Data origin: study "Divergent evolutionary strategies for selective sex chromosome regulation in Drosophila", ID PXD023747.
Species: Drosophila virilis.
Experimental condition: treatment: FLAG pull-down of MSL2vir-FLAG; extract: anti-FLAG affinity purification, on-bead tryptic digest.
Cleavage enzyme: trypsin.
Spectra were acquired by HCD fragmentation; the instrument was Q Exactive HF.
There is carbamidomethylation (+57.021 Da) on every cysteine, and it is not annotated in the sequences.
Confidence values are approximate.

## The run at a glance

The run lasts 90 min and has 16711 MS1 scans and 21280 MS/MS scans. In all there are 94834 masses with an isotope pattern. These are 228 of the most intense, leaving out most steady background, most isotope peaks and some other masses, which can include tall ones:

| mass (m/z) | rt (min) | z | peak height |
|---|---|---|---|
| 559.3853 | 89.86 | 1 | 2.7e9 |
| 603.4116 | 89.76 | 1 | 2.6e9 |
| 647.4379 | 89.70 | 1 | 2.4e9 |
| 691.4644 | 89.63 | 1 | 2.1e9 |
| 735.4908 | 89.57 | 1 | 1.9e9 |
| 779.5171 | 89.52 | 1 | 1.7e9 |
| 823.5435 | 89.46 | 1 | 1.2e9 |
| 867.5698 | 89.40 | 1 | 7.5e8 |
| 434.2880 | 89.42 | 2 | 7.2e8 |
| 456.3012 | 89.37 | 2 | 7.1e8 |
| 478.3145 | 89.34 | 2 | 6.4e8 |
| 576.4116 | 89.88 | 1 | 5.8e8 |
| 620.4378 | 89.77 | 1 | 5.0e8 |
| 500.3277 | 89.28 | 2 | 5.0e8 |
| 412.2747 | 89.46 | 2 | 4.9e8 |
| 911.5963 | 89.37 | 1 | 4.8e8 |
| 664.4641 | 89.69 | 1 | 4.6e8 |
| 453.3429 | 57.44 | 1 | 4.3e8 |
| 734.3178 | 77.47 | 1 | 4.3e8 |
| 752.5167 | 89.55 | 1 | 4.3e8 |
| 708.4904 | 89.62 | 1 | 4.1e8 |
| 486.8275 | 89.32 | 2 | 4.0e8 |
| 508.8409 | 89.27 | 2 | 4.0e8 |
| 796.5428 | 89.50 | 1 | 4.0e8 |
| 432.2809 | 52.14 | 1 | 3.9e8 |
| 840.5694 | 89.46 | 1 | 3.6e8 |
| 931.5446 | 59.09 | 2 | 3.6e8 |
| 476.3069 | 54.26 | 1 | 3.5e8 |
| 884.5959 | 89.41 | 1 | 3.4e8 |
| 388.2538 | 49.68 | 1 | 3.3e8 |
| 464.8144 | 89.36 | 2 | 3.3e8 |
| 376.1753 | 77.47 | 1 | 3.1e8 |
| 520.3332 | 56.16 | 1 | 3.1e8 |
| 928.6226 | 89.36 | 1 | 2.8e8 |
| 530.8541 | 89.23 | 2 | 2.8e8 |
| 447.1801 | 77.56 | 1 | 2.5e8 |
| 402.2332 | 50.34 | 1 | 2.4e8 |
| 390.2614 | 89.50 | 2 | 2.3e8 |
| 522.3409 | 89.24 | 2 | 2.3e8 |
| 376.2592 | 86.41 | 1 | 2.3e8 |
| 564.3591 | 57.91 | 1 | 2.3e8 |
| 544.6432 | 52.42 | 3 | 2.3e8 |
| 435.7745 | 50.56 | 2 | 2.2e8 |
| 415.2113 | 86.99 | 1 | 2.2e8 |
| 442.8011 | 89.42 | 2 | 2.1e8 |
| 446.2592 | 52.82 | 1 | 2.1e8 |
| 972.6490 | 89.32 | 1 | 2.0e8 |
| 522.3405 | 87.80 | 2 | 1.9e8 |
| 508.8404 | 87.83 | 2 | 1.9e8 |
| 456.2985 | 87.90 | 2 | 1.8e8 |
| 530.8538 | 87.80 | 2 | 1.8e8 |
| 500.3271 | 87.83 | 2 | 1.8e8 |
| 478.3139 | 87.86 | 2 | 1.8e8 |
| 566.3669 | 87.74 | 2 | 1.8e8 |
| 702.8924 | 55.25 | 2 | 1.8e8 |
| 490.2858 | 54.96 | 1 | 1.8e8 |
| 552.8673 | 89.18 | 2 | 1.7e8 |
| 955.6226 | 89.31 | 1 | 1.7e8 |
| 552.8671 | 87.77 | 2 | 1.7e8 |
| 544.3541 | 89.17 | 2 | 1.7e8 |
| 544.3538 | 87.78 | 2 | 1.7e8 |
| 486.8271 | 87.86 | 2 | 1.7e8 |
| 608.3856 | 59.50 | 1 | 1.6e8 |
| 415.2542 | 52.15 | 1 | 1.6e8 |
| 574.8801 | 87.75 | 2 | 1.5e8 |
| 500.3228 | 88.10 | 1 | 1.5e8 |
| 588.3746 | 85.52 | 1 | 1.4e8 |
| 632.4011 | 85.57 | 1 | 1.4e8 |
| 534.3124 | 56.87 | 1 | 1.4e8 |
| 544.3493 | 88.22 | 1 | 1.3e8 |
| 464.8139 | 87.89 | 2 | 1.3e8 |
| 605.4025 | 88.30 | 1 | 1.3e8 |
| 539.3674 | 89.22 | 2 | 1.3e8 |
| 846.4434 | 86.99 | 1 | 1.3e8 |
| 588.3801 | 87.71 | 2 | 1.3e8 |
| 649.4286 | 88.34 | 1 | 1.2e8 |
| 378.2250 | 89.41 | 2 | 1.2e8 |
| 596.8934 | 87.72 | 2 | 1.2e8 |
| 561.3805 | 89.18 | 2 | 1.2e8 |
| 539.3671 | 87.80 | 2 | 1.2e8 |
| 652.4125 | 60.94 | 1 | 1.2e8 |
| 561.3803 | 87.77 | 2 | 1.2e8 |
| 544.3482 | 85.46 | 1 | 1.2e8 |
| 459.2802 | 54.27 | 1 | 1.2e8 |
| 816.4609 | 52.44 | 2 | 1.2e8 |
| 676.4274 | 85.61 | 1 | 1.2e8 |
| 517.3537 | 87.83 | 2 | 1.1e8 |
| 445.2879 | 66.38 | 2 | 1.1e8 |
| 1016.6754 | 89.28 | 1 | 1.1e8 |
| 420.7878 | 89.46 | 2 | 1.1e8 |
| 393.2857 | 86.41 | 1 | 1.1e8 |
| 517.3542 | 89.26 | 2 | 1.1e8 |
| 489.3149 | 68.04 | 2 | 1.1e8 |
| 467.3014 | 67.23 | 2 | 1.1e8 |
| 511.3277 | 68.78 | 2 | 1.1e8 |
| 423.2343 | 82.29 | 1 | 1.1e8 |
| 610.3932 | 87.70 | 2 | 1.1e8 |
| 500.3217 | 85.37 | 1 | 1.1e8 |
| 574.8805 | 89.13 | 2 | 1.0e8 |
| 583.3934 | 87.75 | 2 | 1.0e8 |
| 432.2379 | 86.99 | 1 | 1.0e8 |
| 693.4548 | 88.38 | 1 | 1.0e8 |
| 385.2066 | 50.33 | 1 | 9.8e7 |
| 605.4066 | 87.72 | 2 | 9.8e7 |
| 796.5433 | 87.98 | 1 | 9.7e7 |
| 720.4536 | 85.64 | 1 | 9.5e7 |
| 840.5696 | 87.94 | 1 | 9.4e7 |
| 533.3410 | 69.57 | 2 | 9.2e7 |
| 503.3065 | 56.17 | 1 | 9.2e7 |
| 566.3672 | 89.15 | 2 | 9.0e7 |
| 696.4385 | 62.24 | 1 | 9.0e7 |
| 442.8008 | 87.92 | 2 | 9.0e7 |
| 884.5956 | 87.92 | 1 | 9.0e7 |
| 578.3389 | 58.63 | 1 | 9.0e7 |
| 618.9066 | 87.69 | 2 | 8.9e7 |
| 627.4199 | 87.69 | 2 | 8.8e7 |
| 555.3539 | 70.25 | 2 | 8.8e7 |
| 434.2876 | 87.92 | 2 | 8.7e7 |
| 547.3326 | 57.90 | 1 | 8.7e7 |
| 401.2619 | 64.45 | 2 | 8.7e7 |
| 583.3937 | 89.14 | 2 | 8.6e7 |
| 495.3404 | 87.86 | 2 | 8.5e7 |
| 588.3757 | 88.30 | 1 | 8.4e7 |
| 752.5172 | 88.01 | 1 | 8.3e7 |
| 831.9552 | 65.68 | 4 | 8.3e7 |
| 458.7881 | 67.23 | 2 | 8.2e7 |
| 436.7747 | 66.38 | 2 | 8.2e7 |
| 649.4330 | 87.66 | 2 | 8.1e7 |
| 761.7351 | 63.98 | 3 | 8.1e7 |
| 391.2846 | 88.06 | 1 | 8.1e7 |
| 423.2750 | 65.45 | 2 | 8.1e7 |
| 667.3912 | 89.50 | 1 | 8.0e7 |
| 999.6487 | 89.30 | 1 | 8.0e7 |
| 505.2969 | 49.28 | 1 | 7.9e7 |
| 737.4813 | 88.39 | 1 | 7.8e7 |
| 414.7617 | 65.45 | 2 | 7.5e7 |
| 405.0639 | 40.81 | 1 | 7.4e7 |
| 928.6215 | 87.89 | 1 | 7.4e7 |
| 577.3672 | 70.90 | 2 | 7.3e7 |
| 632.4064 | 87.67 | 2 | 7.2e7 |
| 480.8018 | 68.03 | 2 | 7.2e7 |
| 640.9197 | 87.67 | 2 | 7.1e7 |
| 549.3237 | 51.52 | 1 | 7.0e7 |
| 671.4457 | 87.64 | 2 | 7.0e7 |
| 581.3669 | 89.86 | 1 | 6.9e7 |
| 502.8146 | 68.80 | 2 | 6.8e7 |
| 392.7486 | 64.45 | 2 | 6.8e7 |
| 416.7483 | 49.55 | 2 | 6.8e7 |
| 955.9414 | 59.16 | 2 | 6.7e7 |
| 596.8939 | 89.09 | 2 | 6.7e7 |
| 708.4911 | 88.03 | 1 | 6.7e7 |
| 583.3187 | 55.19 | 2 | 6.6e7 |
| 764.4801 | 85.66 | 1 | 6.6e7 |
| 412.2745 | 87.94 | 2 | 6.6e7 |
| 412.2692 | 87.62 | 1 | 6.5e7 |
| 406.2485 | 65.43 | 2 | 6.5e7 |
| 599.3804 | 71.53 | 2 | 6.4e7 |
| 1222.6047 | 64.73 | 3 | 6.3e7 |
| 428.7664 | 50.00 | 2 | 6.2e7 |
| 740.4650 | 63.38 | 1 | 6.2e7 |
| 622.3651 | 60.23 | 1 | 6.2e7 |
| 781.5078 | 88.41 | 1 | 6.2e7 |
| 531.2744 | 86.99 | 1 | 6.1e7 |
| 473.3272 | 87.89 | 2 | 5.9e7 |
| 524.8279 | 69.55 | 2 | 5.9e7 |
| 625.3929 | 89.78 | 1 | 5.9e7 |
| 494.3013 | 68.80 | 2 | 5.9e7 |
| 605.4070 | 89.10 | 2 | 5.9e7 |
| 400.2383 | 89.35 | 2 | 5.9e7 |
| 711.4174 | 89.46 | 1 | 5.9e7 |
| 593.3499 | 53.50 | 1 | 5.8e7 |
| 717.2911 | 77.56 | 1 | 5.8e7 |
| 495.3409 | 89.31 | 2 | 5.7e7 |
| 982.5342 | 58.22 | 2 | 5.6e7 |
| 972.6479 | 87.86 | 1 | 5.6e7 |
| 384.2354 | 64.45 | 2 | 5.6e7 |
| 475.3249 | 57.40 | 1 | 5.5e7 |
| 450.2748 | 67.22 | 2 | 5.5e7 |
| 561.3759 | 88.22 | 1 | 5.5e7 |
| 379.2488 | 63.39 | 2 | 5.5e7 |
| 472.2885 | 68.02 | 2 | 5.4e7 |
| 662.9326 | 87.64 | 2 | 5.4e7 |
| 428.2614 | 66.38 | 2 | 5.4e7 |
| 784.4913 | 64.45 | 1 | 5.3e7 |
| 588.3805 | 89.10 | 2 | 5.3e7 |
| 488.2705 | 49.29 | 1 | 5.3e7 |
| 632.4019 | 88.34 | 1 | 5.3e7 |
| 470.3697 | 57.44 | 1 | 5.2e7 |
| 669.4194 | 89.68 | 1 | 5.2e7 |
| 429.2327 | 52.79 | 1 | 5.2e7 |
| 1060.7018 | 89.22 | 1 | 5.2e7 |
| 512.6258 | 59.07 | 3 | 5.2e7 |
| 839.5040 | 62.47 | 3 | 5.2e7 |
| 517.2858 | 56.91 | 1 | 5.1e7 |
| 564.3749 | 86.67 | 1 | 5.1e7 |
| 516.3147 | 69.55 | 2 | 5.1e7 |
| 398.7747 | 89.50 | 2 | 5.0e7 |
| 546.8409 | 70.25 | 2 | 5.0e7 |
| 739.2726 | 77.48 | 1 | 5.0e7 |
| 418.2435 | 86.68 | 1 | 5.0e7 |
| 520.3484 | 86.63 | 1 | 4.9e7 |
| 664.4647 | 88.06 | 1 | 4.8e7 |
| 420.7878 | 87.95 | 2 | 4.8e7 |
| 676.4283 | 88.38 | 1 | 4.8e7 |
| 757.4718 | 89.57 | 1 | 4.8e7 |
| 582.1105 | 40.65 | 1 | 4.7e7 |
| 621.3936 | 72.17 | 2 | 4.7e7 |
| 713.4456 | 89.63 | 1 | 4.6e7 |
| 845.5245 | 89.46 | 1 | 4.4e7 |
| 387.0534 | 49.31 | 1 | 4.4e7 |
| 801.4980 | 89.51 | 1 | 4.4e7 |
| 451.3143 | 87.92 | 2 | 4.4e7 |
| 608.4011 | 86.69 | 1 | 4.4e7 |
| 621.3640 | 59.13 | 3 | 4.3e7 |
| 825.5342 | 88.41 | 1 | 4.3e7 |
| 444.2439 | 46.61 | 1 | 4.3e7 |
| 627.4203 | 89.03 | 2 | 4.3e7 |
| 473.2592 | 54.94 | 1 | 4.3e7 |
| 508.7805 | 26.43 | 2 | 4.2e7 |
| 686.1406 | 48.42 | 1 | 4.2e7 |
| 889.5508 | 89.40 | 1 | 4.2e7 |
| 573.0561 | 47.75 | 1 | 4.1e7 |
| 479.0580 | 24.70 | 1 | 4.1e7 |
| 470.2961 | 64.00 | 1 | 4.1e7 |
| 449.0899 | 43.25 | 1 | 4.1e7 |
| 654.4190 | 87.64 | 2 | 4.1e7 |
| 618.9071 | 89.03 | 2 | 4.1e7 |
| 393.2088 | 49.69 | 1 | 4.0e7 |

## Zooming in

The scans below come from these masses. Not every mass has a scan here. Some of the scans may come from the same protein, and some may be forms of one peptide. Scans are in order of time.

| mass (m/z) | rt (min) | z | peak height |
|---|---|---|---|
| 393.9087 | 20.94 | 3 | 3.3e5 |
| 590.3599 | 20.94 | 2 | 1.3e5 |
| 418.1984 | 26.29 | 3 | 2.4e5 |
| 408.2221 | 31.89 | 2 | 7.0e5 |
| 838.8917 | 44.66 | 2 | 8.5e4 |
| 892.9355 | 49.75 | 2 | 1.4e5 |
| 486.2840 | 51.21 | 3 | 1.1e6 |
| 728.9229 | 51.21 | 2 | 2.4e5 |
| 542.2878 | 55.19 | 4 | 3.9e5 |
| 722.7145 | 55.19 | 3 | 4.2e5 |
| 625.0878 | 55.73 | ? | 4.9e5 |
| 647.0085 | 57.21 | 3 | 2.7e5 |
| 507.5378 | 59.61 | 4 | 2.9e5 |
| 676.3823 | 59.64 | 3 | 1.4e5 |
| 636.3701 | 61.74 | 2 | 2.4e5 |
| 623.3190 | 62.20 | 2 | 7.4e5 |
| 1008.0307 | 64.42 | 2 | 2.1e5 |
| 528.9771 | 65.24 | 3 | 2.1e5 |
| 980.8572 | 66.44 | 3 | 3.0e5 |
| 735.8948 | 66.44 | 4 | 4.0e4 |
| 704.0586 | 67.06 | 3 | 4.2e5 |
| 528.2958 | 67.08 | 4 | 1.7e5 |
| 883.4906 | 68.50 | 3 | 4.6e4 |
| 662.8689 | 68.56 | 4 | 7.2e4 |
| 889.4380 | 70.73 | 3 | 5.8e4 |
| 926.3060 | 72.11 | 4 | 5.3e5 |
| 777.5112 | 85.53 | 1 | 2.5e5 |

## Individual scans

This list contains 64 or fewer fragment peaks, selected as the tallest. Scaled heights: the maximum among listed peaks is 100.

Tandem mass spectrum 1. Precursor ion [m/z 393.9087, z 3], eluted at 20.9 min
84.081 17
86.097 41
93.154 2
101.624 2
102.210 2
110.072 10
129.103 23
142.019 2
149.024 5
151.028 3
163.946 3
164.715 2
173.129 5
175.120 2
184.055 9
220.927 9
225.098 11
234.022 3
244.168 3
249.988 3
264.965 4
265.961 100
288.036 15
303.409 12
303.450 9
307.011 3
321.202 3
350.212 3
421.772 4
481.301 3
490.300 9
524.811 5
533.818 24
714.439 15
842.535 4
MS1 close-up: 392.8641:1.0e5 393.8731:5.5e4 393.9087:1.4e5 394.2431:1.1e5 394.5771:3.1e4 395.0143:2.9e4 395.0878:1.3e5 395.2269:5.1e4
What each peak is:
* 244.168 = y2 +PK
* 714.439 = y5 +WRK
* 842.535 = y6 +K
* 421.772 = y6²⁺
* 490.300 = y7²⁺ +H
* 533.818 = y8²⁺ +S
* 129.103 = y1-H2O
* 524.811 = y8-H2O²⁺
* 173.129 = a2
* 84.081 = Imm-K-NH3
* 86.097 = Imm-L/I
* 110.072 = Imm-H
Putative IDs:
#1 LSHKWRKPK, probability 99%
Protein: 60S ribosomal protein L32 (Dvir\RpL32, B4M6I0)

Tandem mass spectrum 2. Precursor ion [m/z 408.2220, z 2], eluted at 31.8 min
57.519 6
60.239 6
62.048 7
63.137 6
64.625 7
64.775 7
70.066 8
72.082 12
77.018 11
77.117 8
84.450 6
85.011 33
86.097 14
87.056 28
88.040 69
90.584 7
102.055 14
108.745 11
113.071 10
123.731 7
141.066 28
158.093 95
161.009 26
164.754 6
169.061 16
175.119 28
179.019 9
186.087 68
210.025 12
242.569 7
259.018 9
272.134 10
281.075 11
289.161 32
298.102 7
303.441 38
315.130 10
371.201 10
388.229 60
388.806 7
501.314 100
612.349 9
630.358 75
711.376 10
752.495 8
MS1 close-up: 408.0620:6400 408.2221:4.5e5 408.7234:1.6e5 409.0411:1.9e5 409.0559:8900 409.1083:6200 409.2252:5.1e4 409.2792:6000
What each peak is:
* 175.119 = y1 +R
* 388.229 = y3 +NV
* 501.314 = y4 +L
* 630.358 = y5 +E
* 186.087 = b2 +AN
* 315.130 = b3 +E
* 371.201 = y3-NH3
* 612.349 = y5-H2O
* 169.061 = b2-NH3
* 298.102 = b3-NH3
* 158.093 = a2
* 72.082 = Imm-V
* 86.097 = Imm-L/I
* 87.056 = Imm-N
* 102.055 = Imm-E
Putative IDs:
#1 ANELNVR, probability 60%
#2 anything else, probability 40%
Protein: Acylphosphatase-like domain-containing protein (Dvir\GJ19854, B4LT92), if the peptide is right

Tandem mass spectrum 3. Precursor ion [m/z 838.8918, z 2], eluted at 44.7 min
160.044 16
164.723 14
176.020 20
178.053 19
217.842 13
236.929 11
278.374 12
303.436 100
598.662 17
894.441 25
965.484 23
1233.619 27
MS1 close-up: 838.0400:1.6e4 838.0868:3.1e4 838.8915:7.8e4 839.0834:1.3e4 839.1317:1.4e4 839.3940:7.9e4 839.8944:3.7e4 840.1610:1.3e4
What each peak is:
* 894.441 = y8
* 965.484 = y9 +A
* 1233.619 = y12 +PGN
Putative IDs:
#1 NTGGGGPGNASGGYINQR, probability 60%
#2 anything else, probability 40%
Protein: Caprin-1 dimerization domain-containing protein (Dvir\GJ14083, B4LCT8), if the peptide is right

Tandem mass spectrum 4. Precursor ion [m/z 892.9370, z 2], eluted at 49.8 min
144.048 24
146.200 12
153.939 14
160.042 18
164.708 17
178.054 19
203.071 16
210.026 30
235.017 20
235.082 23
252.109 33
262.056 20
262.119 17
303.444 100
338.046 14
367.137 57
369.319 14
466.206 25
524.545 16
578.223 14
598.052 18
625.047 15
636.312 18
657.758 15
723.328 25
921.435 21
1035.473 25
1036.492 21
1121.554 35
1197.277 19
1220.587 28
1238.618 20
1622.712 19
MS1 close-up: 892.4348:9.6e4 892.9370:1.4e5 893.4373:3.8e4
What each peak is:
* 723.328 = y6
* 921.435 = y8 +PT
* 1035.473 = y9 +N
* 252.109 = b2 +NH
* 367.137 = b3 +D
* 466.206 = b4 +V
* 636.312 = b6 +VA
* 235.082 = b2-NH3
Putative IDs:
#1 NHDVVAINPTPDSNYK isolated at M+1, probability 90%
Protein: CAF17 C-terminal domain-containing protein (Dvir\GJ23197, B4M005)

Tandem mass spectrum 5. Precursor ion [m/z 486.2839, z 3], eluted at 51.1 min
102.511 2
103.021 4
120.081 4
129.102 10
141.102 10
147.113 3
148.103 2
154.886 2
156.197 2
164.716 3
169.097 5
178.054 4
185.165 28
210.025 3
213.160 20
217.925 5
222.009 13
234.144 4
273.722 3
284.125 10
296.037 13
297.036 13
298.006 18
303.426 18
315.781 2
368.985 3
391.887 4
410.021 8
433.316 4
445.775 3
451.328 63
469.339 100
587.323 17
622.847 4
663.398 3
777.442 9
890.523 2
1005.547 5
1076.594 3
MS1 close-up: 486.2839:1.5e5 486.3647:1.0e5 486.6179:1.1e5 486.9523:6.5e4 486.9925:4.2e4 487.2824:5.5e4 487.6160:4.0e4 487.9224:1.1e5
What each peak is:
* 147.113 = y1 +K
* 234.144 = y2 +S
* 663.398 = y6
* 777.442 = y7 +N
* 890.523 = y8 +L
* 445.775 = y8²⁺
* 1005.547 = y9 +D
* 1076.594 = y10 +A
* 587.323 = y11²⁺ +P
* 391.887 = y11³⁺
* 622.847 = y12²⁺ +A
* 213.160 = b2 +VL
* 129.102 = y1-H2O
* 185.165 = a2
* 284.125 = internal PAD
Putative IDs:
#1 VLAPADLNSTKLSK, probability 99%
Protein: CAF17 C-terminal domain-containing protein (Dvir\GJ23197, B4M005)

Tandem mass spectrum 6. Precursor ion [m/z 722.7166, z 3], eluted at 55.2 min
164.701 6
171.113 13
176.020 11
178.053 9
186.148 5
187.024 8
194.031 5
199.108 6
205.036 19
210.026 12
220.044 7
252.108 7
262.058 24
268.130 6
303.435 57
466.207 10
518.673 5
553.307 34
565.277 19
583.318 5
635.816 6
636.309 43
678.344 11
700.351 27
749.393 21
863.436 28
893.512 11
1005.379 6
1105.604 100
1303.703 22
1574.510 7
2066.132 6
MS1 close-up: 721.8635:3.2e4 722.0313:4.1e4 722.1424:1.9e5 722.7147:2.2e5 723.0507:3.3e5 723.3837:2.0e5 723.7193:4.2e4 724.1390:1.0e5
What each peak is:
* 893.512 = y7
* 1105.604 = y9 +PD
* 553.307 = y9²⁺
* 1303.703 = y11 +PT
* 252.108 = b2 +NH
* 466.207 = b4 +DV
* 565.277 = b5 +V
* 636.309 = b6 +A
* 749.393 = b7 +I
* 863.436 = b8 +N
* 171.113 = internal VA
* 199.108 = internal PT
Putative IDs:
#1 NHDVVAINPTPDSNYKLLR, probability 90%
Protein: CAF17 C-terminal domain-containing protein (Dvir\GJ23197, B4M005)

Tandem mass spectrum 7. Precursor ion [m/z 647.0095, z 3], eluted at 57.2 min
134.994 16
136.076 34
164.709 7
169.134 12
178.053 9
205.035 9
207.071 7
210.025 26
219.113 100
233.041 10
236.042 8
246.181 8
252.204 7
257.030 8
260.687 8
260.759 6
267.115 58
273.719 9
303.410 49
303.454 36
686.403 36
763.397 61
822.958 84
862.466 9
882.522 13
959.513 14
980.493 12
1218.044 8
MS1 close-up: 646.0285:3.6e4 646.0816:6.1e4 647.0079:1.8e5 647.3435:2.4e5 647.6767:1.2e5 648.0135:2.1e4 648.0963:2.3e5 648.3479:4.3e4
What each peak is:
* 246.181 = y2 +VK
* 763.397 = y7
* 862.466 = y8 +V
* 959.513 = y9 +P
* 822.958 = y15²⁺
* 980.493 = b8
* 267.115 = a2
* 686.403 = internal PIRFTA
* 136.076 = Imm-Y
Putative IDs:
#1 YMPIRFTAPVSSNQTVK, probability 90%
Protein: CAF17 C-terminal domain-containing protein (Dvir\GJ23197, B4M005)

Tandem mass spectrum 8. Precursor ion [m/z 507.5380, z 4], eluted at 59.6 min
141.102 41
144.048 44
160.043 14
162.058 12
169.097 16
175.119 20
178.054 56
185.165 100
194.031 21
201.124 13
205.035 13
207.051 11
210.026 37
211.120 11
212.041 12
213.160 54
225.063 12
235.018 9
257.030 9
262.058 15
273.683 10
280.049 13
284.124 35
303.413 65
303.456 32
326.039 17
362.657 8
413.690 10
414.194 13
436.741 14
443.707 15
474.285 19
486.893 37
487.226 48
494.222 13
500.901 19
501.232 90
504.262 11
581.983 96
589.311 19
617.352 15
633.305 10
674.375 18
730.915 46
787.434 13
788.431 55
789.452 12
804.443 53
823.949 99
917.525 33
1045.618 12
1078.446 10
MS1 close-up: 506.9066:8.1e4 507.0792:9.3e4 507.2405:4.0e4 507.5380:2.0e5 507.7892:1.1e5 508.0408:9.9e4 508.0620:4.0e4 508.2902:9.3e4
Relative to scan 5, the neutral mass is about 570.29 Da heavier. Recurring here: that scan's b2. Shifted by that mass, divided by the ion's charge: that scan's y2 to 804.443 (y6 here), y8²⁺ to 730.915 (y12²⁺ here), y11³⁺ to 581.983 (y15³⁺ here).
What each peak is:
* 175.119 = y1 +R
* 474.285 = y3 +LW
* 589.311 = y4 +D
* 804.443 = y6 +SK
* 917.525 = y7 +L
* 1045.618 = y8 +K
* 617.352 = y10²⁺ +ST
* 674.375 = y11²⁺ +N
* 730.915 = y12²⁺ +L
* 788.431 = y13²⁺ +D
* 823.949 = y14²⁺ +A
* 581.983 = y15³⁺ +P
* 436.741 = y15⁴⁺
* 213.160 = b2 +VL
* 185.165 = a2
* 141.102 = internal AP-CO
* 169.097 = internal AP
* 201.124 = internal LS
* 284.124 = internal PAD
Putative IDs:
#1 VLAPADLNSTKLSKDLWR, probability 99%
Protein: CAF17 C-terminal domain-containing protein (Dvir\GJ23197, B4M005)

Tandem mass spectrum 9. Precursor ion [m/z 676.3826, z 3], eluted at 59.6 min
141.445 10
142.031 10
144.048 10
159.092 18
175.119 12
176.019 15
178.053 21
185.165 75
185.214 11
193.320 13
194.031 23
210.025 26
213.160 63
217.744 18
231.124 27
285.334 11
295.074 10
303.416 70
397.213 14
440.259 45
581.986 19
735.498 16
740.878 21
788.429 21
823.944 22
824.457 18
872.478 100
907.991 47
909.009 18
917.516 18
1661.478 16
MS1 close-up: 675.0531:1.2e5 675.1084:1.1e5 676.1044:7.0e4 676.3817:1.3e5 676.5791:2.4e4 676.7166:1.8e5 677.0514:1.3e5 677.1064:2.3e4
The same neutral mass as scan 8, at another charge and at about the same time. The peaks in common include scan 8's b2, y1, y7, y13²⁺, y14²⁺ and y15³⁺.
What each peak is:
* 175.119 = y1 +R
* 917.516 = y7
* 788.429 = y13²⁺
* 823.944 = y14²⁺ +A
* 872.478 = y15²⁺ +P
* 581.986 = y15³⁺
* 907.991 = y16²⁺ +A
* 213.160 = b2 +VL
* 185.165 = a2
* 159.092 = Imm-W
Putative IDs:
#1 VLAPADLNSTKLSKDLWR, probability 90%
Protein: CAF17 C-terminal domain-containing protein (Dvir\GJ23197, B4M005)

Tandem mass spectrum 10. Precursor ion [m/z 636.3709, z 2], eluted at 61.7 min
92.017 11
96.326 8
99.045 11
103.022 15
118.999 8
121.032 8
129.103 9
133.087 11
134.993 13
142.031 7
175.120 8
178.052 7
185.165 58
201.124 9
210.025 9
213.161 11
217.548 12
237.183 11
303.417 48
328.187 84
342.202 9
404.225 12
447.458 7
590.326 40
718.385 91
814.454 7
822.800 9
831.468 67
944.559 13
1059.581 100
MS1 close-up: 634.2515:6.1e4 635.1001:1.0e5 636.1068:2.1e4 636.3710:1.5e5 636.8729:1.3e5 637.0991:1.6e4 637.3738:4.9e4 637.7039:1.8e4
What each peak is:
* 175.120 = y1 +R
* 404.225 = y3 +TQ
* 590.326 = y5 +SV
* 718.385 = y6 +Q
* 831.468 = y7 +L
* 944.559 = y8 +L
* 1059.581 = y9 +D
* 213.161 = b2 +IV
* 328.187 = b3 +D
* 185.165 = a2
* 201.124 = internal VT
* 342.202 = internal DLL
Putative IDs:
#1 IVDLLQSVTQR, probability 99%
Protein: C2H2-type domain-containing protein (Dvir\GJ13203, B4LG63)

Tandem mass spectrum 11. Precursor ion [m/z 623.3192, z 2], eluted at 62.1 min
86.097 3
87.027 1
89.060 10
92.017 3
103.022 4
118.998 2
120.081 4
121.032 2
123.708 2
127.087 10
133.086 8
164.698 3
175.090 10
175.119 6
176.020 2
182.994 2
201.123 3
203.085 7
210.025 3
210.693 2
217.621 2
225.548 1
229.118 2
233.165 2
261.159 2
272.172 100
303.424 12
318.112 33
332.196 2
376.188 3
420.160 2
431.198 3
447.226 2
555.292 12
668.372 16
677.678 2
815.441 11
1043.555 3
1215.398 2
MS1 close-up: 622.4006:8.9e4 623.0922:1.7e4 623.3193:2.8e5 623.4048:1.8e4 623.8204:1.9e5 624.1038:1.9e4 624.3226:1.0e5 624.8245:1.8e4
What each peak is:
* 175.119 = y1 +R
* 272.172 = y2 +P
* 555.292 = y5 +APD
* 668.372 = y6 +I
* 815.441 = y7 +F
* 1043.555 = y9 +DL
* 203.085 = b2 +AM
* 318.112 = b3 +D
* 431.198 = b4 +L
* 175.090 = a2
* 201.123 = internal DL-CO
* 229.118 = internal DL
* 233.165 = internal LF-CO
* 261.159 = internal LF
* 332.196 = internal FIA
* 376.188 = internal DLF
* 86.097 = Imm-L/I
* 120.081 = Imm-F
Putative IDs:
#1 AMDLFIAPDPR, probability 99%
Protein: CAF17 C-terminal domain-containing protein (Dvir\GJ23197, B4M005)

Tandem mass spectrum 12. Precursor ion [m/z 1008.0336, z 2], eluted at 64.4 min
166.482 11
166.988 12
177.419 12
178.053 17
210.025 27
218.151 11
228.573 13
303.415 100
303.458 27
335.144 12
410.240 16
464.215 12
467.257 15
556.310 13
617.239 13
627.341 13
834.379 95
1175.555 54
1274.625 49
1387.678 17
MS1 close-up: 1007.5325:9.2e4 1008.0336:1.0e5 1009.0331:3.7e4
What each peak is:
* 218.151 = y2 +AK
* 464.215 = y4 +MD
* 834.379 = y8
* 1175.555 = y12
* 1274.625 = y13 +V
* 556.310 = b6
* 627.341 = b7 +A
* 467.257 = b5-H2O
* 617.239 = internal PMAAMD
Putative IDs:
#1 LAQTAAAIVGNGLPMAAMDAK isolated at M+1, probability 90%
Protein: RNA methyltransferase (Dvir\GJ21451, B4LIM1)

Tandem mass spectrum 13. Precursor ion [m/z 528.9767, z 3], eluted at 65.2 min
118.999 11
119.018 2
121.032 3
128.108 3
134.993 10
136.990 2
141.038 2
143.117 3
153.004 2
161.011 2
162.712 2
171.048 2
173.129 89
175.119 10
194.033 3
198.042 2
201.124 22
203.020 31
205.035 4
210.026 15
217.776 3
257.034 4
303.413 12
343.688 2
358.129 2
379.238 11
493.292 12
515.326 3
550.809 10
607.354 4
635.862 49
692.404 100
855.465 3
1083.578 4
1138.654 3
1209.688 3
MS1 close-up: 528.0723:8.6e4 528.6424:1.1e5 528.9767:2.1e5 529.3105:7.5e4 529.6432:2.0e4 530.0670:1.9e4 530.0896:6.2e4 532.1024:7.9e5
What each peak is:
* 175.119 = y1 +R
* 379.238 = y6²⁺
* 493.292 = y8²⁺ +ID
* 550.809 = y9²⁺ +D
* 607.354 = y10²⁺ +I
* 635.862 = y11²⁺ +G
* 692.404 = y12²⁺ +L
* 201.124 = b2 +SI
* 855.465 = y7-NH3
* 1083.578 = y9-NH3
* 173.129 = a2
Putative IDs:
#1 SILGIDIDRELIAR isolated at M+1, probability 99%
Protein: RNA methyltransferase (Dvir\GJ21451, B4LIM1)

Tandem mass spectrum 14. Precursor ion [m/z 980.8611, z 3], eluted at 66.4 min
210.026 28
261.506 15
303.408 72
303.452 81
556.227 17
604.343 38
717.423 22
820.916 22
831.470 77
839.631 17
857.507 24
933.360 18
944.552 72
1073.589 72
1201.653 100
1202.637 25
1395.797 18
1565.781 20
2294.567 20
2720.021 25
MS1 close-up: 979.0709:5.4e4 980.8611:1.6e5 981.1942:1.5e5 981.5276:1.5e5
What each peak is:
* 604.343 = y6
* 717.423 = y7 +L
* 831.470 = y8 +N
* 944.552 = y9 +L
* 1073.589 = y10 +E
* 1201.653 = y11 +Q
* 857.507 = b8
* 820.916 = b15²⁺
* 556.227 = internal PEEAE
Putative IDs:
#1 VITSNTKLPEEAELDVQELNLSSAALR, probability 90%
Protein: NADH dehydrogenase [ubiquinone] 1 alpha subcomplex subunit 8 (Dvir\GJ21249, B4LML9)

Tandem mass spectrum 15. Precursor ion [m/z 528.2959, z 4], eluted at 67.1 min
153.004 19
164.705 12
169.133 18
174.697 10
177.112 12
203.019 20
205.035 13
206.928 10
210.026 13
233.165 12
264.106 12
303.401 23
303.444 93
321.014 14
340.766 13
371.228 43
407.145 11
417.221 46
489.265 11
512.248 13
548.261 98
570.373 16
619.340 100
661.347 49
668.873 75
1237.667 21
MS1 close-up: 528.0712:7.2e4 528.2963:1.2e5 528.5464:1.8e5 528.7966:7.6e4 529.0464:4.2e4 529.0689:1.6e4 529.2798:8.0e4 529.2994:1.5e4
What each peak is:
* 417.221 = y3 +QNR
* 548.261 = y4 +M
* 661.347 = y5 +L
* 1237.667 = b10
* 619.340 = b10²⁺
* 668.873 = b11²⁺ +V
* 489.265 = b8-H2O²⁺
* 233.165 = a2
Putative IDs:
#1 FLVHNVRELEVLLMQNR, probability 90%
Protein: 60S ribosomal protein L32 (Dvir\RpL32, B4M6I0)

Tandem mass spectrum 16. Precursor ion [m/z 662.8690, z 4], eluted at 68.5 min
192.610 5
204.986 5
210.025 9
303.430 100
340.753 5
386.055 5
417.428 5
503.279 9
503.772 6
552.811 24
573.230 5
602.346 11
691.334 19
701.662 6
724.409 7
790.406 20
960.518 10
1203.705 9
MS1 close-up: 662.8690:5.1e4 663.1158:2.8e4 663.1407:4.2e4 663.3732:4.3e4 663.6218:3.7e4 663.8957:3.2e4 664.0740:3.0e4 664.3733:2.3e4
What each peak is:
* 691.334 = y6
* 790.406 = y7 +V
* 960.518 = y9 +GL
* 503.279 = b9²⁺
* 552.811 = b10²⁺ +V
* 1203.705 = b11 +V
* 602.346 = b11²⁺
* 724.409 = b13²⁺ +PF
Putative IDs:
#1 ELIRVHGAEVVPFLQGLVTNDVSR, probability 90%
Protein: CAF17 C-terminal domain-containing protein (Dvir\GJ23197, B4M005)

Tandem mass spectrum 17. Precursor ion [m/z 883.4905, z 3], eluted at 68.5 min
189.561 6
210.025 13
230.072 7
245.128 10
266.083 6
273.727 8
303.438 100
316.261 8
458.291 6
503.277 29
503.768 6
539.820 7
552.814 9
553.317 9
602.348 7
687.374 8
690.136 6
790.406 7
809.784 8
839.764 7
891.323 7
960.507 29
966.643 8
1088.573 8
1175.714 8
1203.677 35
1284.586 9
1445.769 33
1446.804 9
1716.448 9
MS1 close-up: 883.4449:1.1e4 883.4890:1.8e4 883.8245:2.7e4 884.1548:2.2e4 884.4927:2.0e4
The same neutral mass as scan 16, in a different charge state and at about the same time. Shared peaks include scan 16's b9²⁺, b10²⁺, b11²⁺, y7 and y9.
What each peak is:
* 790.406 = y7
* 960.507 = y9 +GL
* 1088.573 = y10 +Q
* 1445.769 = y13 +PFL
* 503.277 = b9²⁺
* 552.814 = b10²⁺ +V
* 1203.677 = b11 +V
* 602.348 = b11²⁺
* 245.128 = y2-NH3
* 553.317 = b10²⁺ 13C
Putative IDs:
#1 ELIRVHGAEVVPFLQGLVTNDVSR, probability 90%
Protein: CAF17 C-terminal domain-containing protein (Dvir\GJ23197, B4M005)

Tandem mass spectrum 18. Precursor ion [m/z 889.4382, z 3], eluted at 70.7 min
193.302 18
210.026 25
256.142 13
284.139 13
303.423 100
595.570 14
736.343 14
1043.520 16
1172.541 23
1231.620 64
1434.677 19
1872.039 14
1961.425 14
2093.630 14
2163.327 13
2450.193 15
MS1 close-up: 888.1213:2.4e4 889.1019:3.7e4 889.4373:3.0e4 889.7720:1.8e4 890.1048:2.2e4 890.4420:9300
What each peak is:
* 736.343 = y6
* 1231.620 = y10
* 1043.520 = b9
* 1172.541 = b10 +E
* 1434.677 = b12 +YV
Putative IDs:
#1 RIDIDTVDDEYVPWVIFNENGR isolated at M+1, probability 60%
#2 anything else, probability 40%
Protein: CAF17 C-terminal domain-containing protein (Dvir\GJ23197, B4M005), if the peptide is right

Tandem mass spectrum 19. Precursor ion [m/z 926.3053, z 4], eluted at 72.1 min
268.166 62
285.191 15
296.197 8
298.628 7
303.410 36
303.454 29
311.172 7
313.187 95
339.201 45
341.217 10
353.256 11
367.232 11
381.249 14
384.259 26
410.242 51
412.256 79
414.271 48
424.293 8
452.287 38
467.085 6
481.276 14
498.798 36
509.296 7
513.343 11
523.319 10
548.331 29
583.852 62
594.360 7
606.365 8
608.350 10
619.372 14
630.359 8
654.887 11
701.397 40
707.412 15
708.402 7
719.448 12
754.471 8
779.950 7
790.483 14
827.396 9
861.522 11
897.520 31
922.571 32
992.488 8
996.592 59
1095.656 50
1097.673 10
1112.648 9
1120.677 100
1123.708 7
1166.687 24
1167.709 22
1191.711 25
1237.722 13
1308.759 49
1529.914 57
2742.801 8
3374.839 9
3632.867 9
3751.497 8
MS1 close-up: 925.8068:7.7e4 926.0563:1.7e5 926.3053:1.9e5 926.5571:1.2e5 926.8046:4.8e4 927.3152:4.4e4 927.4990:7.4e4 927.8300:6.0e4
What each peak is: none made
Putative IDs: not identified

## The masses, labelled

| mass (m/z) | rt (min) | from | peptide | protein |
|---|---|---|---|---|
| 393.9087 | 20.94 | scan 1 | LSHKWRKPK | Dvir\RpL32 |
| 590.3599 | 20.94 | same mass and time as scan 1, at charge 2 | LSHKWRKPK | Dvir\RpL32 |
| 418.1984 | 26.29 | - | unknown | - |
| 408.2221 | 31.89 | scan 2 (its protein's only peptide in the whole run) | ANELNVR (uncertain) | Acylphosphatase-like domain-containing protein (B4LT92), if the peptide is right (rests on one peptide) |
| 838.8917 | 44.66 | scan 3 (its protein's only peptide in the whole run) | NTGGGGPGNASGGYINQR (uncertain) | Caprin-1 dimerization domain-containing protein (B4LCT8), if the peptide is right (rests on one peptide) |
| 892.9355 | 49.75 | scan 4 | NHDVVAINPTPDSNYK isolated at M+1 | CAF17 C-terminal domain-containing protein (B4M005) |
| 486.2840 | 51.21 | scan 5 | VLAPADLNSTKLSK | CAF17 C-terminal domain-containing protein (B4M005) |
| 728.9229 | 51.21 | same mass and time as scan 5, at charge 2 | VLAPADLNSTKLSK | CAF17 C-terminal domain-containing protein (B4M005) |
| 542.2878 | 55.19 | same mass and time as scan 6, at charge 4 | NHDVVAINPTPDSNYKLLR | CAF17 C-terminal domain-containing protein (B4M005) |
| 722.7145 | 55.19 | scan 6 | NHDVVAINPTPDSNYKLLR | CAF17 C-terminal domain-containing protein (B4M005) |
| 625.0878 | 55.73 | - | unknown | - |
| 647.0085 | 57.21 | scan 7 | YMPIRFTAPVSSNQTVK | CAF17 C-terminal domain-containing protein (B4M005) |
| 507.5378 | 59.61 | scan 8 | VLAPADLNSTKLSKDLWR | CAF17 C-terminal domain-containing protein (B4M005) |
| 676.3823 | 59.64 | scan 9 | VLAPADLNSTKLSKDLWR | CAF17 C-terminal domain-containing protein (B4M005) |
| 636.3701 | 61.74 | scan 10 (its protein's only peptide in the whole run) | IVDLLQSVTQR | C2H2-type domain-containing protein (B4LG63) (rests on one peptide) |
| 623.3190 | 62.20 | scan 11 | AMDLFIAPDPR | CAF17 C-terminal domain-containing protein (B4M005) |
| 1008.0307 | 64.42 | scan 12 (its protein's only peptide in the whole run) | LAQTAAAIVGNGLPMAAMDAK isolated at M+1 | RNA methyltransferase (B4LIM1) (rests on one peptide) |
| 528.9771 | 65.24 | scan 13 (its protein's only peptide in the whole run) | SILGIDIDRELIAR isolated at M+1 | RNA methyltransferase (B4LIM1) (rests on one peptide) |
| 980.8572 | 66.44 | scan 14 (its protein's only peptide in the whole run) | VITSNTKLPEEAELDVQELNLSSAALR | NADH dehydrogenase [ubiquinone] 1 alpha subcomplex subunit 8 (B4LML9) (rests on one peptide) |
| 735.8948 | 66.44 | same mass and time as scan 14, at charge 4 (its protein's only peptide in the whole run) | VITSNTKLPEEAELDVQELNLSSAALR | NADH dehydrogenase [ubiquinone] 1 alpha subcomplex subunit 8 (B4LML9) (rests on one peptide) |
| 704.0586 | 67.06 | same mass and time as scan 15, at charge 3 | FLVHNVRELEVLLMQNR | Dvir\RpL32 |
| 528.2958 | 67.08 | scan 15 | FLVHNVRELEVLLMQNR | Dvir\RpL32 |
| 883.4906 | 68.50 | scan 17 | ELIRVHGAEVVPFLQGLVTNDVSR | CAF17 C-terminal domain-containing protein (B4M005) |
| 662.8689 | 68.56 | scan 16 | ELIRVHGAEVVPFLQGLVTNDVSR | CAF17 C-terminal domain-containing protein (B4M005) |
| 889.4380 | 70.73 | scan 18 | RIDIDTVDDEYVPWVIFNENGR isolated at M+1 (uncertain) | CAF17 C-terminal domain-containing protein (B4M005), if the peptide is right |
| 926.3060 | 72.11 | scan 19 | unknown | - |
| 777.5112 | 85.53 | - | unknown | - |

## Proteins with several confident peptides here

- Scans 1 and 15: 2 peptides of 60S ribosomal protein L32 (Dvir\RpL32, B4M6I0). These scans cover residues 30-38 and 76-92 of its 134 residues.
- Scans 4, 5, 6, 7, 8, 9, 11, 16 and 17: 7 peptides of CAF17 C-terminal domain-containing protein (Dvir\GJ23197, B4M005). These scans cover residues 43-66, 155-165, 173-209 and 265-281 of its 344 residues. Scan 18 may belong here too.
- Scans 12 and 13: 2 peptides of RNA methyltransferase (Dvir\GJ21451, B4LIM1). These scans cover residues 286-306 and 1025-1038 of its 1555 residues.